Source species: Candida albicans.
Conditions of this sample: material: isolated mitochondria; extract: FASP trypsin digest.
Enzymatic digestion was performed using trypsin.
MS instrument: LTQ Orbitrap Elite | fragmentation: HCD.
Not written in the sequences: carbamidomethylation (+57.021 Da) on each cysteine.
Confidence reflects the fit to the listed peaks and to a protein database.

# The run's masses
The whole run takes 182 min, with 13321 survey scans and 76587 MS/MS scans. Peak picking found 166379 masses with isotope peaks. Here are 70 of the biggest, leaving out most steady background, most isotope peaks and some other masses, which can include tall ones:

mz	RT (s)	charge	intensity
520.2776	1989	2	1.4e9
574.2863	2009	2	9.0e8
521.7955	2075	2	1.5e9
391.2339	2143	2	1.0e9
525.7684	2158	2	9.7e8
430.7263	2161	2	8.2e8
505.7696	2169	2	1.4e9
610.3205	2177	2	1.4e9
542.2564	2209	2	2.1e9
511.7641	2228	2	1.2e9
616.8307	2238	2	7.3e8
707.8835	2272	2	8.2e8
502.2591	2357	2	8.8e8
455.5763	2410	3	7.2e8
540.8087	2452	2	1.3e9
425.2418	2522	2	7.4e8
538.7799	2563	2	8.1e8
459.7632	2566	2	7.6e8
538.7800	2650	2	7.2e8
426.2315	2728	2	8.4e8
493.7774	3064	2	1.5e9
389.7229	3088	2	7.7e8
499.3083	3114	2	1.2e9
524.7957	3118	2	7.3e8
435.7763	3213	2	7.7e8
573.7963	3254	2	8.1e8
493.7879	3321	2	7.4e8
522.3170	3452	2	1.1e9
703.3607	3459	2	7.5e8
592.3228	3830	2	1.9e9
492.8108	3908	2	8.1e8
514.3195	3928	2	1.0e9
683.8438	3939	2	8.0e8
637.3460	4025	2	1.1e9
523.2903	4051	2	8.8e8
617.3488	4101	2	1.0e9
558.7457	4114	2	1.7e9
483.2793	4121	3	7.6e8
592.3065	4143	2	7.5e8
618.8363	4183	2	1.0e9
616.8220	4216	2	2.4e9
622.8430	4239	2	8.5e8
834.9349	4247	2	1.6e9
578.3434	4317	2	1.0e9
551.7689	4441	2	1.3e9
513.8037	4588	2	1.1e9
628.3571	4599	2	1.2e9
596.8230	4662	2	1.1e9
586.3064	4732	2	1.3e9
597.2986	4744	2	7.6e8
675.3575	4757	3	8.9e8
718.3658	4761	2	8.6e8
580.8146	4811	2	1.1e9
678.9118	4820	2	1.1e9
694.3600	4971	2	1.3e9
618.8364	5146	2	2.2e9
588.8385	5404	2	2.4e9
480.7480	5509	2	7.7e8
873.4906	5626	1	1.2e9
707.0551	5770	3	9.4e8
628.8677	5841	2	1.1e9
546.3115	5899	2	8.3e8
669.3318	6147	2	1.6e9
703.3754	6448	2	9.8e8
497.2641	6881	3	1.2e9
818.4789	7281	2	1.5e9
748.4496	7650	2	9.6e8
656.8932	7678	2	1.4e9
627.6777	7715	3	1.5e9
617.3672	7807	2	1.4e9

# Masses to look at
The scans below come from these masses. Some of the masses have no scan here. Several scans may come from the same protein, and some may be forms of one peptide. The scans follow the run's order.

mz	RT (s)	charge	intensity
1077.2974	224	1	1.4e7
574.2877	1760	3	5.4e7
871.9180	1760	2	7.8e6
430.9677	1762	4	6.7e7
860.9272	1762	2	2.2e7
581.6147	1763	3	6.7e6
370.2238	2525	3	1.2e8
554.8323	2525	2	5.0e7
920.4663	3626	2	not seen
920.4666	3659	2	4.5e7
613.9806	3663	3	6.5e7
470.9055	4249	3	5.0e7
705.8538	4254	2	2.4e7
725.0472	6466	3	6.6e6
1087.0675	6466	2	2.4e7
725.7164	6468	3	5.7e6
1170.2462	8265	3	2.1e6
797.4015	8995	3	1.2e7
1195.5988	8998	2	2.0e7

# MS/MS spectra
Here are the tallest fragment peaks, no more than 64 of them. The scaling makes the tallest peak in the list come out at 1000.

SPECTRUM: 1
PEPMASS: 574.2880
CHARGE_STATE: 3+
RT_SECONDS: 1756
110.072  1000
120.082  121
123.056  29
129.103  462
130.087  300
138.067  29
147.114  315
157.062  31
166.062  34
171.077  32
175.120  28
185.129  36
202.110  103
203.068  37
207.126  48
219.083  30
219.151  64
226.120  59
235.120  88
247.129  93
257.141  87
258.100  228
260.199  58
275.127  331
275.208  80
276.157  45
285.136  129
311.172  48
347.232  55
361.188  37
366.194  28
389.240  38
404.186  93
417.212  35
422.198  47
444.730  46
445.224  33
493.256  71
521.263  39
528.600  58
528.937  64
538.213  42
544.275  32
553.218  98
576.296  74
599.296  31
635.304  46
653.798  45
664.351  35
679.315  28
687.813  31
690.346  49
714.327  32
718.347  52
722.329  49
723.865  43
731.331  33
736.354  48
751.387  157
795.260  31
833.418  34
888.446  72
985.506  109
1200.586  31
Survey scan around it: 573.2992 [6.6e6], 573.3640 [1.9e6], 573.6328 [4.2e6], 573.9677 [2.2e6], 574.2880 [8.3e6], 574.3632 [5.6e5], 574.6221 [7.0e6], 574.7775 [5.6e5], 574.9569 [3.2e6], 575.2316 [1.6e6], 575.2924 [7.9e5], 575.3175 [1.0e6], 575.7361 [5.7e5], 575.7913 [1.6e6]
Peak labels: 147.11: y1 +K, 260.20: y2 +I, 347.23: y3 +S, 664.35: y6 +TSE, 751.39: y7 +S, 888.45: y8 +H, 444.73: y8(2+), 985.51: y9 +P, 493.26: y9(2+), 1200.59: y11 +NT, 723.87: y13(2+) +FV, 528.60: y14(3+) +H, 275.13: b2 +HH, 138.07: b2(2+), 422.20: b3 +F, 521.26: b4 +V, 635.30: b5 +N, 736.35: b6 +T, 833.42: b7 +P, 417.21: b7(2+), 687.81: b12(2+), 731.33: b13(2+) +S, 129.10: y1-H2O, 130.09: y1-NH3, 404.19: b3-H2O, 718.35: b6-H2O, 679.32: b12-NH3(2+), 722.33: b13-H2O(2+), 247.13: a2, 207.13: PH-CO internal, 235.12: PH internal, 257.14: HF-CO internal, 285.14: HF internal, 361.19: FVN internal, 110.07: immonium H, 120.08: immonium F, 528.94: y14(3+) iso1
Peptide call: HHFVNTPHSTSESIK
Estimated probability: 0.99

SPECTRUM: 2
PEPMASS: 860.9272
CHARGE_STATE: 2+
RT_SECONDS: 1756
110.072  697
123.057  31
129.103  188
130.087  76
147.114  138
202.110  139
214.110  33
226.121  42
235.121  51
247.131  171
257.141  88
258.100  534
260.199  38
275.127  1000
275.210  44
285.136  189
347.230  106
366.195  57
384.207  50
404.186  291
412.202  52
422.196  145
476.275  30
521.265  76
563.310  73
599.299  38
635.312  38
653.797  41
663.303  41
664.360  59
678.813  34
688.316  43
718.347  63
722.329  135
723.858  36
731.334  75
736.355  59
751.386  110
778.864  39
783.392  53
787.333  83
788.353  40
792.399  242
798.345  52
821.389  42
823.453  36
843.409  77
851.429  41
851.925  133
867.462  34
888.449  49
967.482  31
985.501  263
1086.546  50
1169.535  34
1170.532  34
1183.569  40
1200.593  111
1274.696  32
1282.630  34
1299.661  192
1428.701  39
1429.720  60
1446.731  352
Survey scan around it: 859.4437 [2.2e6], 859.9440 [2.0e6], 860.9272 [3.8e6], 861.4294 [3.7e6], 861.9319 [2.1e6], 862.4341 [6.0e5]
The same neutral mass as scan 1, at another charge and at about the same time. Recurring here: scan 1's y2, y3, y6, y7, y8, y9, y11 and y13(2+).
Peak labels: 147.11: y1 +K, 260.20: y2 +I, 347.23: y3 +S, 476.28: y4 +E, 563.31: y5 +S, 664.36: y6 +T, 751.39: y7 +S, 888.45: y8 +H, 985.50: y9 +P, 1086.55: y10 +T, 1200.59: y11 +N, 1299.66: y12 +V, 1446.73: y13 +F, 723.86: y13(2+), 792.40: y14(2+) +H, 275.13: b2 +HH, 422.20: b3 +F, 521.27: b4 +V, 635.31: b5 +N, 736.36: b6 +T, 731.33: b13(2+), 129.10: y1-H2O, 130.09: y1-NH3, 967.48: y9-H2O, 1183.57: y11-NH3, 1282.63: y12-NH3, 1428.70: y13-H2O, 1429.72: y13-NH3, 783.39: y14-H2O(2+), 404.19: b3-H2O, 718.35: b6-H2O, 678.81: b12-H2O(2+), 722.33: b13-H2O(2+), 778.86: b14-H2O(2+), 247.13: a2, 851.93: p-H2O(2+), 235.12: PH internal, 257.14: HF-CO internal, 285.14: HF internal, 384.21: HFV internal, 110.07: immonium H
Peptide call: HHFVNTPHSTSESIK
Estimated probability: 0.99

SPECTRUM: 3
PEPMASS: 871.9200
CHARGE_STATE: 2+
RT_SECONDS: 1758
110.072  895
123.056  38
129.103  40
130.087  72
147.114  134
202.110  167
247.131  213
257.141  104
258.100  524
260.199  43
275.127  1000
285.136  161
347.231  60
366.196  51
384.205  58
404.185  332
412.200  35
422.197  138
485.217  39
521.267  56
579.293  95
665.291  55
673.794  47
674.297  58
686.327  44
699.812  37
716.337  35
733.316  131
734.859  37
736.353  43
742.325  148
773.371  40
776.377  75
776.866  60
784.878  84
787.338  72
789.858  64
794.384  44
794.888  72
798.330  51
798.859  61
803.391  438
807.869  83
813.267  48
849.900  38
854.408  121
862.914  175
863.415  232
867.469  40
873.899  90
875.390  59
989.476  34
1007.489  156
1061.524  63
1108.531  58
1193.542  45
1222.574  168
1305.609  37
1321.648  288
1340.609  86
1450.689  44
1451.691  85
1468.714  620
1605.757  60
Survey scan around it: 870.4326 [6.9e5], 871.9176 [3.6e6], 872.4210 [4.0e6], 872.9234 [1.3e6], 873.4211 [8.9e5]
Against scan 1, the neutral mass is about 21.98 Da heavier. The peaks in common include that scan's b2, b3, b4, b6, y1, y2 and y3. Moved by the same mass, divided by the ion's charge: that scan's b13(2+) to 742.33, y7 to 773.37, y9 to 1007.49, y11 to 1222.57, y13(2+) to 734.86.
Peak labels: 147.11: y1 +K, 260.20: y2 +I, 347.23: y3 +S, 773.37: y7, 1007.49: y9 +PH, 1108.53: y10 +T, 1222.57: y11 +N, 1321.65: y12 +V, 1468.71: y13 +F, 734.86: y13(2+), 803.39: y14(2+) +H, 275.13: b2 +HH, 422.20: b3 +F, 521.27: b4 +V, 736.35: b6 +NT, 742.33: b13(2+), 129.10: y1-H2O, 130.09: y1-NH3, 989.48: y9-H2O, 1451.69: y13-NH3, 794.38: y14-H2O(2+), 404.19: b3-H2O, 733.32: b13-H2O(2+), 789.86: b14-H2O(2+), 247.13: a2, 862.91: p-H2O(2+), 863.42: p-NH3(2+), 257.14: HF-CO internal, 285.14: HF internal, 384.21: HFV internal, 110.07: immonium H, 794.89: y14-H2O(2+) iso1
Peptide call: HHFVNTPHSTSESIK and a sodium ion in place of a proton (+21.982 Da), position not fixed by the fragments
Estimated probability: 0.90

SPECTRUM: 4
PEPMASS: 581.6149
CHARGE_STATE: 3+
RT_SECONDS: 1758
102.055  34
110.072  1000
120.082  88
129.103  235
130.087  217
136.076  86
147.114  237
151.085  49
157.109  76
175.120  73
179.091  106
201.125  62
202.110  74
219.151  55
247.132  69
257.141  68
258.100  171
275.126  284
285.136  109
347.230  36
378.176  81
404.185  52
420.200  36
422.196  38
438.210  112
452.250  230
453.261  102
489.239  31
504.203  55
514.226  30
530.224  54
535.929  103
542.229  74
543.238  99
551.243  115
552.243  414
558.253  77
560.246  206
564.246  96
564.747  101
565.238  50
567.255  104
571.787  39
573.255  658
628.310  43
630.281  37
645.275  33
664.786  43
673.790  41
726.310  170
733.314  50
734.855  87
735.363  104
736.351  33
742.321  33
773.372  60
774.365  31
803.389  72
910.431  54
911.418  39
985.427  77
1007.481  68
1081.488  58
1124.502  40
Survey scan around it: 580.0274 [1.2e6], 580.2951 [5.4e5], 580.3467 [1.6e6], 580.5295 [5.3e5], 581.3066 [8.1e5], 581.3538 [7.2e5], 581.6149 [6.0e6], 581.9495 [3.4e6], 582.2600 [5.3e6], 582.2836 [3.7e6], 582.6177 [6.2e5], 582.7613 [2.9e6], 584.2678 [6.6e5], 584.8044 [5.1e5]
The same neutral mass as scan 3, in a different charge state and at about the same time. Recurring here: scan 3's b6, b13(2+), y1, y3, y7, y9, y13(2+) and y14(2+).
Peak labels: 147.11: y1 +K, 347.23: y3 +SI, 773.37: y7, 910.43: y8 +H, 1007.48: y9 +P, 734.86: y13(2+), 803.39: y14(2+) +H, 535.93: y14(3+), 275.13: b2 +HH, 422.20: b3 +F, 736.35: b6 +VNT, 742.32: b13(2+), 129.10: y1-H2O, 130.09: y1-NH3, 404.19: b3-H2O, 733.31: b13-H2O(2+), 247.13: a2, 110.07: immonium H, 120.08: immonium F, 735.36: y13(2+) iso1
Peptide call: HHFVNTPHSTSESIK, carrying a sodium ion in place of a proton (+21.982 Da) at an undetermined site
Estimated probability: 0.90

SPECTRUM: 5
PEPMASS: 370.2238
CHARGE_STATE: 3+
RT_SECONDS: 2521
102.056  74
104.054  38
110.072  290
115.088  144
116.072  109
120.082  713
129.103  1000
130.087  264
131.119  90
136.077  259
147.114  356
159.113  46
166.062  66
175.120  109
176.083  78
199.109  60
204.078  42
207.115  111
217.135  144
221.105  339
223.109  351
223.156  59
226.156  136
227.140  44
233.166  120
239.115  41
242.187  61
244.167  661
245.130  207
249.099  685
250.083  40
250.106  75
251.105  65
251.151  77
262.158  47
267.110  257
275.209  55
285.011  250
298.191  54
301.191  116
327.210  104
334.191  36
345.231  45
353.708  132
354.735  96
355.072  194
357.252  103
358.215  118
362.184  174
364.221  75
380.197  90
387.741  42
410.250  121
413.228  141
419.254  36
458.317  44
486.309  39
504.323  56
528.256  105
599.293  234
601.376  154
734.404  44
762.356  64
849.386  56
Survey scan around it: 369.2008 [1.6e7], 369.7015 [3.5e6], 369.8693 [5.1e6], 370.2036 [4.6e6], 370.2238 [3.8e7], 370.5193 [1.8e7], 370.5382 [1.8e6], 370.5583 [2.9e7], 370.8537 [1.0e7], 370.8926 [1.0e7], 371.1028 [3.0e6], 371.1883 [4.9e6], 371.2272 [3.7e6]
Peak labels: 147.11: y1 +K, 244.17: y2 +P, 357.25: y3 +L, 504.32: y4 +F, 601.38: y5 +P, 301.19: y5(2+), 327.21: y8(3+) +HLK, 267.11: b2 +EH, 380.20: b3 +L, 129.10: y1-H2O, 130.09: y1-NH3, 226.16: y2-H2O, 227.14: y2-NH3, 486.31: y4-H2O, 249.10: b2-H2O, 362.18: b3-H2O, 734.40: b6-H2O, 102.06: a1, 239.12: a2, 364.22: p-H2O(3+), 217.14: PF-CO internal, 223.16: HL-CO internal, 242.19: LK internal, 245.13: PF internal, 251.15: HL internal, 358.22: PFL internal, 110.07: immonium H, 120.08: immonium F
Peptide call: EHLKPFLPK
Estimated probability: 0.99
Likely also present: LFSYADTHR (3+, m/z 370.52): 175.12: y1, 413.23: y3, 528.26: y4, 599.29: y5, 762.36: y6, 849.39: y7

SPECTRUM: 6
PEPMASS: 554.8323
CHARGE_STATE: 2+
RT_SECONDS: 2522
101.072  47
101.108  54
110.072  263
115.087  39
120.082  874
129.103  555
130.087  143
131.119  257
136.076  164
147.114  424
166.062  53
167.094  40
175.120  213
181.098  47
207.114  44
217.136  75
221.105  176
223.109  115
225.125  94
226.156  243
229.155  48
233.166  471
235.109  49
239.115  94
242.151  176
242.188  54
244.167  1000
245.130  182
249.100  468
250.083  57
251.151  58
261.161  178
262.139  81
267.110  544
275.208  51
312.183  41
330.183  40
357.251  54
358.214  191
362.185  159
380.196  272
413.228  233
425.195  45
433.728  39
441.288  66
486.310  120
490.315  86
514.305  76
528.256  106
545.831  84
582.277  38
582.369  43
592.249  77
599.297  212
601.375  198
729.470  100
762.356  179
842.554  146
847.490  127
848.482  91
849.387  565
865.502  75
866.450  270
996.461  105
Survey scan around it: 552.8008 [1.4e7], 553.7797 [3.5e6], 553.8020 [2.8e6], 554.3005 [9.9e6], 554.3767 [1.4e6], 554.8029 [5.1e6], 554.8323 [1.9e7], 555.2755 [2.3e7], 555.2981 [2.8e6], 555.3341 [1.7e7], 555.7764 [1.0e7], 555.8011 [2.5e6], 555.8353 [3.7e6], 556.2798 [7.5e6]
The same neutral mass as scan 5, at another charge and at about the same time. Recurring here: that scan's b2, b3, y1, y2, y3 and y5.
Peak labels: 147.11: y1 +K, 244.17: y2 +P, 357.25: y3 +L, 601.38: y5 +PF, 729.47: y6 +K, 842.55: y7 +L, 490.32: y8(2+) +H, 267.11: b2 +EH, 380.20: b3 +L, 865.50: b7, 129.10: y1-H2O, 130.09: y1-NH3, 226.16: y2-H2O, 486.31: y4-H2O, 249.10: b2-H2O, 362.19: b3-H2O, 847.49: b7-H2O, 239.12: a2, 545.83: p-H2O(2+), 217.14: PF-CO internal, 242.19: LK internal, 245.13: PF internal, 251.15: HL internal, 358.21: PFL internal, 101.11: immonium K, 110.07: immonium H, 120.08: immonium F
Peptide call: EHLKPFLPK
Estimated probability: 0.99
Likely also present: LFSYADTHR (2+, m/z 555.27): 175.12: y1, 261.16: b2, 413.23: y3, 528.26: y4, 599.30: y5, 762.36: y6, 849.39: y7, 996.46: y8

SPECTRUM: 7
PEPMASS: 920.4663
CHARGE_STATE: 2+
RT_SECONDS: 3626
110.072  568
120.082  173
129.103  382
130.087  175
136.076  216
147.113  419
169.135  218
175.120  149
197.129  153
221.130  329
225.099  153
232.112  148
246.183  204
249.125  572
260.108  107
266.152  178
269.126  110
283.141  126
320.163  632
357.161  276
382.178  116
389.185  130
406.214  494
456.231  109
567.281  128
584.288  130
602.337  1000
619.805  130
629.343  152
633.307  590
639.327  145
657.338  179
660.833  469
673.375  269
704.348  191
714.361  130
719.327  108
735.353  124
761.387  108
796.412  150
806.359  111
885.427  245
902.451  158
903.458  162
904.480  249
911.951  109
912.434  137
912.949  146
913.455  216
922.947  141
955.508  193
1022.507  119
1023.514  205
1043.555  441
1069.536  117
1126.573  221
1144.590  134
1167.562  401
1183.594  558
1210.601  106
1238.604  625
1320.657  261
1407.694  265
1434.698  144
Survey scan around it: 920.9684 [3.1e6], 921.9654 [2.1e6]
Peak labels: 147.11: y1 +K, 246.18: y2 +V, 406.21: y3 +C, 602.34: y5 +PV, 673.38: y6 +A, 955.51: y9 +PGQ, 1126.57: y12 +GGG, 1183.59: y13 +G, 1320.66: y14 +H, 660.83: y14(2+), 1407.69: y15 +S, 704.35: y15(2+), 796.41: y17(2+) +AL, 249.13: b2 +TF, 320.16: b3 +A, 657.34: b6 +LSH, 714.36: b7 +G, 885.43: b10 +GGG, 1167.56: b13 +PGQ, 584.29: b13(2+), 1238.60: b14 +A, 619.81: b14(2+), 129.10: y1-H2O, 130.09: y1-NH3, 389.19: y3-NH3, 639.33: b6-H2O, 221.13: a2, 629.34: a6, 1210.60: a14, 911.95: p-NH3(2+), 169.14: PV-CO internal, 197.13: PV internal, 225.10: SH internal, 232.11: VC-CO internal, 260.11: VC internal, 269.13: GGGP internal, 283.14: PGQ internal, 357.16: PVC internal, 456.23: PVCV internal, 110.07: immonium H, 120.08: immonium F
Peptide call: TFALSHGGGGPGQAPVCVK
Estimated probability: 0.99

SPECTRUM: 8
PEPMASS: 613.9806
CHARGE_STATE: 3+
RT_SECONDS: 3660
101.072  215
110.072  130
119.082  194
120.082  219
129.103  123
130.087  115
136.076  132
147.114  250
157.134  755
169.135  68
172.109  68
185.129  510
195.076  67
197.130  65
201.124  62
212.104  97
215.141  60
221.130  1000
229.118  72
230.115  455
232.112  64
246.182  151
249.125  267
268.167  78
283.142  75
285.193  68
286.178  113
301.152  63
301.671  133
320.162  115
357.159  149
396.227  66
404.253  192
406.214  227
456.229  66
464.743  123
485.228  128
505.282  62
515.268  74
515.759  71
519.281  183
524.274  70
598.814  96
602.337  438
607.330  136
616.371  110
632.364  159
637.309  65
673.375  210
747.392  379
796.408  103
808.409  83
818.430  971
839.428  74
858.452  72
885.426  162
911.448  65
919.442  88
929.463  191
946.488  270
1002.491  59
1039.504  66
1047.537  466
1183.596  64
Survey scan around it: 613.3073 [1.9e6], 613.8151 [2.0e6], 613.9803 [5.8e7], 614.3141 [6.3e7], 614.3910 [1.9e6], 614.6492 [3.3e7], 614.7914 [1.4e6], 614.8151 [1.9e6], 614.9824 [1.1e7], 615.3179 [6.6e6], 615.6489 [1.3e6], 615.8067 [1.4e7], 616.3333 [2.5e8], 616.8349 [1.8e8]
Same neutral mass as scan 7, at another charge. Shared peaks include scan 7's b10, y1, y2, y3, y5, y6, y13 and y17(2+).
Peak labels: 147.11: y1 +K, 246.18: y2 +V, 406.21: y3 +C, 505.28: y4 +V, 602.34: y5 +P, 301.67: y5(2+), 673.38: y6 +A, 858.45: y8 +GQ, 1183.60: y13, 796.41: y17(2+), 249.13: b2 +TF, 320.16: b3 +A, 885.43: b10, 1039.50: b12 +PG, 129.10: y1-H2O, 130.09: y1-NH3, 221.13: a2, 212.10: GGP internal, 268.17: APV internal, 283.14: PGQ internal, 357.16: PVC internal, 396.23: QAPV internal, 456.23: PVCV internal, 101.07: immonium Q, 110.07: immonium H, 120.08: immonium F
Peptide call: TFALSHGGGGPGQAPVCVK
Estimated probability: 0.99

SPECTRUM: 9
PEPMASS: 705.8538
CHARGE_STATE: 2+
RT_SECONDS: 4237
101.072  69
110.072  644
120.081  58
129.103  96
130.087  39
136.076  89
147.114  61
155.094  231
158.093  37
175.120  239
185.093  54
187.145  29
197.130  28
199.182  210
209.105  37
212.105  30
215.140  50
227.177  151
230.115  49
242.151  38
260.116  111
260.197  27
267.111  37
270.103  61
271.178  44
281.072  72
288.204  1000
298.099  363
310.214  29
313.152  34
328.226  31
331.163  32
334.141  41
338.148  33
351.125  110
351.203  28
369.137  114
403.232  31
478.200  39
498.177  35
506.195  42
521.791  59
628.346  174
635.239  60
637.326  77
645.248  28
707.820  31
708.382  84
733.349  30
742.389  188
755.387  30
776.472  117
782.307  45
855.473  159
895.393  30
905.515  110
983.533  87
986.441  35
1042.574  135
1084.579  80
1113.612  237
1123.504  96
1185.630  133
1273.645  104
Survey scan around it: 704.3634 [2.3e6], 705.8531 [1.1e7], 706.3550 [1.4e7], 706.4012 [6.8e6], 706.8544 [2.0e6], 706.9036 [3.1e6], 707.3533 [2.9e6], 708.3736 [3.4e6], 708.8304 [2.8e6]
Peak labels: 175.12: y1 +R, 288.20: y2 +L, 403.23: y3 +D, 776.47: y6 +FIL, 905.52: y7 +E, 1042.57: y8 +H, 521.79: y8(2+), 1113.61: y9 +A, 1273.65: y10 +C, 637.33: y10(2+), 298.10: b2 +HC, 369.14: b3 +A, 506.20: b4 +H, 635.24: b5 +E, 782.31: b6 +F, 895.39: b7 +I, 1123.50: b9 +LD, 158.09: y1-NH3, 271.18: y2-NH3, 351.13: b3-H2O, 270.10: a2, 478.20: a4, 199.18: IL-CO internal, 209.11: AH internal, 227.18: IL internal, 267.11: HE internal, 338.15: AHE internal, 498.18: CAHE internal, 110.07: immonium H, 120.08: immonium F
Peptide call: HCAHEFILDLR
Estimated probability: 0.99

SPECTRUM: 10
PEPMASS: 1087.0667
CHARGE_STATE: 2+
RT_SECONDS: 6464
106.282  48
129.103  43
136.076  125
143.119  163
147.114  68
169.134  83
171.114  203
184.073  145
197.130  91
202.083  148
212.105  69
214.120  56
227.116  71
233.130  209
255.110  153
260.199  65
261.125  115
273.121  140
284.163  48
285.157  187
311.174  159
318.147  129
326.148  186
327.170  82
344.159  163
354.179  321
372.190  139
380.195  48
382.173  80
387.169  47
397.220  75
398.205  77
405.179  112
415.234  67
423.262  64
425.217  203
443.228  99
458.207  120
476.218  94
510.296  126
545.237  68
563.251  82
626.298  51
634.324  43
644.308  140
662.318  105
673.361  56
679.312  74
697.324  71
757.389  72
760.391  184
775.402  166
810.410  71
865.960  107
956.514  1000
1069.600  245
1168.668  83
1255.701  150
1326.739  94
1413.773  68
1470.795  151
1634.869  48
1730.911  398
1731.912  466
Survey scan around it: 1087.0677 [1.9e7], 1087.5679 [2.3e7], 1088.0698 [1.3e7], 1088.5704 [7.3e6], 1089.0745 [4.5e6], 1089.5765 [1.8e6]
Peak labels: 147.11: y1 +K, 260.20: y2 +I, 423.26: y3 +Y, 510.30: y4 +S, 673.36: y5 +Y, 760.39: y6 +S, 956.51: y8 +PV, 1069.60: y9 +I, 1168.67: y10 +V, 1255.70: y11 +S, 1326.74: y12 +A, 1413.77: y13 +S, 1470.80: y14 +G, 1730.91: y16 +PY, 865.96: y16(2+), 171.11: b2 +AV, 285.16: b3 +N, 372.19: b4 +S, 443.23: b5 +A, 129.10: y1-H2O, 354.18: b4-H2O, 425.22: b5-H2O, 143.12: a2, 415.23: a5, 169.13: PV-CO internal, 184.07: NS-H2O internal, 197.13: PV internal, 202.08: NS internal, 214.12: VN internal, 233.13: PY-CO internal, 255.11: NSA-H2O internal, 261.13: PY internal, 273.12: NSA internal, 284.16: PVS internal, 318.15: PYG internal, 405.18: PYGS internal, 476.22: PYGSA internal, 563.25: PYGSAS internal, 697.32: PVSYSY internal, 136.08: immonium Y, 1731.91: y16 iso1
Peptide call: AVNSAPYGSASVIPVSYSYIK
Estimated probability: 0.99

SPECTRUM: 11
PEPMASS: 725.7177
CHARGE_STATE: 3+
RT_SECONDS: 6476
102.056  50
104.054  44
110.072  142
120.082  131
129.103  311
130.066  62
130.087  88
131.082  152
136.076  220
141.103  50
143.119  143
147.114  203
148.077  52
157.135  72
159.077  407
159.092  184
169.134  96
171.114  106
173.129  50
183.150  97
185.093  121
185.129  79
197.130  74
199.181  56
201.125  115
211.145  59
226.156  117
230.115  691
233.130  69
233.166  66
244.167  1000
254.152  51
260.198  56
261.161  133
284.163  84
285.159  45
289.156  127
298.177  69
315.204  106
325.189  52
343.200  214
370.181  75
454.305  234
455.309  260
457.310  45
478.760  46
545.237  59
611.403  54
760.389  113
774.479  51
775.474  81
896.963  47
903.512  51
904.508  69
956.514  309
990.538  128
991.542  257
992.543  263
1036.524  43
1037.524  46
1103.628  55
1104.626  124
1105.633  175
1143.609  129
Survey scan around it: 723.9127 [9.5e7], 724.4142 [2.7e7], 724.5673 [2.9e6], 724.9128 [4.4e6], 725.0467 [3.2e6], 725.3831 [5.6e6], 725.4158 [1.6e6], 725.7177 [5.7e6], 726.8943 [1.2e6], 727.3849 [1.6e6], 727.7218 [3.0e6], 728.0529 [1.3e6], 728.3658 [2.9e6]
Peak labels: 147.11: y1 +K, 260.20: y2 +I, 760.39: y6, 956.51: y8 +PV, 478.76: y8(2+), 171.11: b2 +AV, 285.16: b3 +N, 129.10: y1-H2O, 130.09: y1-NH3, 143.12: a2, 136.08: immonium Y
Peptide call: AVNSAPYGSASVIPVSYSYIK via the M+2 peak
Estimated probability: 0.85

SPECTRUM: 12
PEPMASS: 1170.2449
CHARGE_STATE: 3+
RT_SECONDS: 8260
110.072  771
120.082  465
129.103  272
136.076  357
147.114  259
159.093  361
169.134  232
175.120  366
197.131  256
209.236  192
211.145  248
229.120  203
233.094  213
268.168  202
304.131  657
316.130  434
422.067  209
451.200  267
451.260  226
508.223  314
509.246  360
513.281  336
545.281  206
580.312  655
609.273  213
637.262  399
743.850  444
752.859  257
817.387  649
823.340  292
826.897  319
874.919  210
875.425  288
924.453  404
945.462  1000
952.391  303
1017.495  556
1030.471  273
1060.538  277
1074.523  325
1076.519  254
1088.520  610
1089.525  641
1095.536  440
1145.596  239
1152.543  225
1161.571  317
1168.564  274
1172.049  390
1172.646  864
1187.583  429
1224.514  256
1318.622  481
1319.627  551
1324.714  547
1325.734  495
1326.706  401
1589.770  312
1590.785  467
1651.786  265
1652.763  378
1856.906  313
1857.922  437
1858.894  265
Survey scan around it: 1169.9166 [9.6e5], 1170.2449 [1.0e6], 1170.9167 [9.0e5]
Peak labels: 175.12: y1 +R, 945.46: y8, 1074.52: y9 +E, 1187.58: y10 +I, 1318.62: y11 +M, 1589.77: y14 +GTL, 1856.91: y17 +PVA, 513.28: b4, 1017.50: b8, 509.25: b8(2+), 1088.52: b9 +A, 752.86: b13(2+), 1651.79: b14 +F, 874.92: b15(2+) +P, 924.45: b16(2+) +V, 1095.54: b20(2+), 1168.56: b10-NH3, 743.85: b13-H2O(2+), 817.39: b14-H2O(2+), 1030.47: b19-NH3(2+), 1152.54: b21-NH3(2+), 1060.54: a9, 169.13: PV-CO internal, 197.13: PV internal, 233.09: TM internal, 268.17: PVA internal, 110.07: immonium H, 120.08: immonium F, 136.08: immonium Y, 875.43: b15(2+) iso1, 1089.53: b9 iso1, 1319.63: y11 iso1, 1590.79: y14 iso1, 1857.92: y17 iso1
Peptide call: RLQDYGFHAPTMSFPVAGTLMIEPTESENLR via the M+1 peak
Estimated probability: 0.90

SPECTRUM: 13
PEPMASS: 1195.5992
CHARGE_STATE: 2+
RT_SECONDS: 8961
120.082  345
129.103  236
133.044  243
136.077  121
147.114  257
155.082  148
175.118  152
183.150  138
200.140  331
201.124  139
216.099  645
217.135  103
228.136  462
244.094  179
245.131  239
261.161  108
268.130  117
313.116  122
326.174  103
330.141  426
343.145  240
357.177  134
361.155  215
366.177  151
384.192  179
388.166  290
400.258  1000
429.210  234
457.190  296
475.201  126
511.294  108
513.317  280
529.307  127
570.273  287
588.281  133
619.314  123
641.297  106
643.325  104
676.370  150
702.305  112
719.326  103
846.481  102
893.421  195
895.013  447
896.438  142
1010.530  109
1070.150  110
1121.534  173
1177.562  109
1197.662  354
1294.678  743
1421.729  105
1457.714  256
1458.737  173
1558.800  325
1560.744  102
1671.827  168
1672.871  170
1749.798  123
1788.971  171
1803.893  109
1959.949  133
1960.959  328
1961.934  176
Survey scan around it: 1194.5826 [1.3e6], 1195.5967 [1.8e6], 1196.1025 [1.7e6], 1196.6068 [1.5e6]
Peak labels: 147.11: y1 +K, 400.26: y4 +PGV, 529.31: y5 +E, 676.37: y6 +F, 846.48: y8 +GL, 1294.68: y12, 1558.80: y14 +TY, 228.14: b2 +NL, 388.17: b3 +C, 475.20: b4 +S, 588.28: b5 +I, 719.33: b6 +M, 129.10: y1-H2O, 511.29: y5-H2O, 457.19: b4-H2O, 570.27: b5-H2O, 702.31: b6-NH3, 200.14: a2, 155.08: PG internal, 201.12: SI internal, 261.16: LF internal, 343.15: LCS-H2O internal, 361.16: LCS internal, 619.31: PSTYGL internal, 120.08: immonium F, 133.04: immonium C(cam), 136.08: immonium Y
Peptide call: NLCSIMITYPSTYGLFEPGVK
Estimated probability: 0.99

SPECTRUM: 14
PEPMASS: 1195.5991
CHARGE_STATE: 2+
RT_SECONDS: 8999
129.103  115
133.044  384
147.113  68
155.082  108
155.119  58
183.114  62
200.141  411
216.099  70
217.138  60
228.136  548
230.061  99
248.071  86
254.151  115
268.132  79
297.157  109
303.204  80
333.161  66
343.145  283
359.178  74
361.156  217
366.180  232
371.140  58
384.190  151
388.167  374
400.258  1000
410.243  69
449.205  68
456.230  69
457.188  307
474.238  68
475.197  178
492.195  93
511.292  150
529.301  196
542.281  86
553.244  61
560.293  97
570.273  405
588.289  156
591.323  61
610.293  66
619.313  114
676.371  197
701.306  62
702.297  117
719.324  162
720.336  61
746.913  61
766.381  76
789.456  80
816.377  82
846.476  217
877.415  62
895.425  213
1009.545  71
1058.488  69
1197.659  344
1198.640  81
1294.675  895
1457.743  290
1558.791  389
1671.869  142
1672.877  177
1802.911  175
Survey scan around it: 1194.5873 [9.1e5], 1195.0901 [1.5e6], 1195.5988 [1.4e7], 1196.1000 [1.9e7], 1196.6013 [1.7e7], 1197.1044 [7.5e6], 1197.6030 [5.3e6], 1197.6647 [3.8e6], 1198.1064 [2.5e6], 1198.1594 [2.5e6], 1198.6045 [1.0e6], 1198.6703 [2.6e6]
The same precursor as scan 13. Recurring here: scan 13's b6, y1, y4, y5, y6, y8, y12 and y14.
Peak labels: 147.11: y1 +K, 303.20: y3 +GV, 400.26: y4 +P, 529.30: y5 +E, 676.37: y6 +F, 789.46: y7 +L, 846.48: y8 +G, 1009.55: y9 +Y, 1294.68: y12 +PST, 1457.74: y13 +Y, 1558.79: y14 +T, 1671.87: y15 +I, 1802.91: y16 +M, 228.14: b2 +NL, 388.17: b3 +C, 475.20: b4 +S, 588.29: b5 +I, 719.32: b6 +M, 129.10: y1-H2O, 511.29: y5-H2O, 371.14: b3-NH3, 457.19: b4-H2O, 570.27: b5-H2O, 702.30: b6-NH3, 200.14: a2, 560.29: a5, 155.08: PG internal, 230.06: CS-H2O internal, 248.07: CS internal, 254.15: PGV internal, 343.15: LCS-H2O internal, 361.16: LCS internal, 449.21: TYPS internal, 474.24: LCSI internal, 492.20: CSIM internal, 619.31: PSTYGL internal, 133.04: immonium C(cam), 1672.88: y15 iso1
Peptide call: NLCSIMITYPSTYGLFEPGVK
Estimated probability: 0.99

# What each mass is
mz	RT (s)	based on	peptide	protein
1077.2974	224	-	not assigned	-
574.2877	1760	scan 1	HHFVNTPHSTSESIK	GCV2
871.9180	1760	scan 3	HHFVNTPHSTSESIK + a sodium ion in place of a proton (+21.982 Da) (site open)	GCV2
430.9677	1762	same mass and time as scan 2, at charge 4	HHFVNTPHSTSESIK	GCV2
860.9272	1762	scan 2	HHFVNTPHSTSESIK	GCV2
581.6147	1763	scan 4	HHFVNTPHSTSESIK and a sodium ion in place of a proton (+21.982 Da), position not fixed by the fragments	GCV2
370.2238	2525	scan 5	EHLKPFLPK	GCV2
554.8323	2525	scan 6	EHLKPFLPK	GCV2
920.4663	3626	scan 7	TFALSHGGGGPGQAPVCVK	GCV2
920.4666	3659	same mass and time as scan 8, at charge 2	TFALSHGGGGPGQAPVCVK	GCV2
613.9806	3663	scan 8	TFALSHGGGGPGQAPVCVK	GCV2
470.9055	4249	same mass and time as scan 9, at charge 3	HCAHEFILDLR	GCV2
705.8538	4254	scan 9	HCAHEFILDLR	GCV2
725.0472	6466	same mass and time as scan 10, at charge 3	AVNSAPYGSASVIPVSYSYIK	GCV2
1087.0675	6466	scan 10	AVNSAPYGSASVIPVSYSYIK	GCV2
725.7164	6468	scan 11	AVNSAPYGSASVIPVSYSYIK via the M+2 peak	GCV2
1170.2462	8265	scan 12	RLQDYGFHAPTMSFPVAGTLMIEPTESENLR via the M+1 peak	GCV2
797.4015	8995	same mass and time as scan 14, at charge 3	NLCSIMITYPSTYGLFEPGVK	GCV2
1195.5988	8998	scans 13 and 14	NLCSIMITYPSTYGLFEPGVK	GCV2

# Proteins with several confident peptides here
- Scans 1, 2, 3, 4, 5, 6, 7, 8, 9, 10, 11, 12, 13 and 14: 7 peptides of Glycine cleavage system P protein (GCV2, A0A1D8PE97). These scans cover residues 674-694, 738-801, 847-857 and 872-902 of its 999 residues.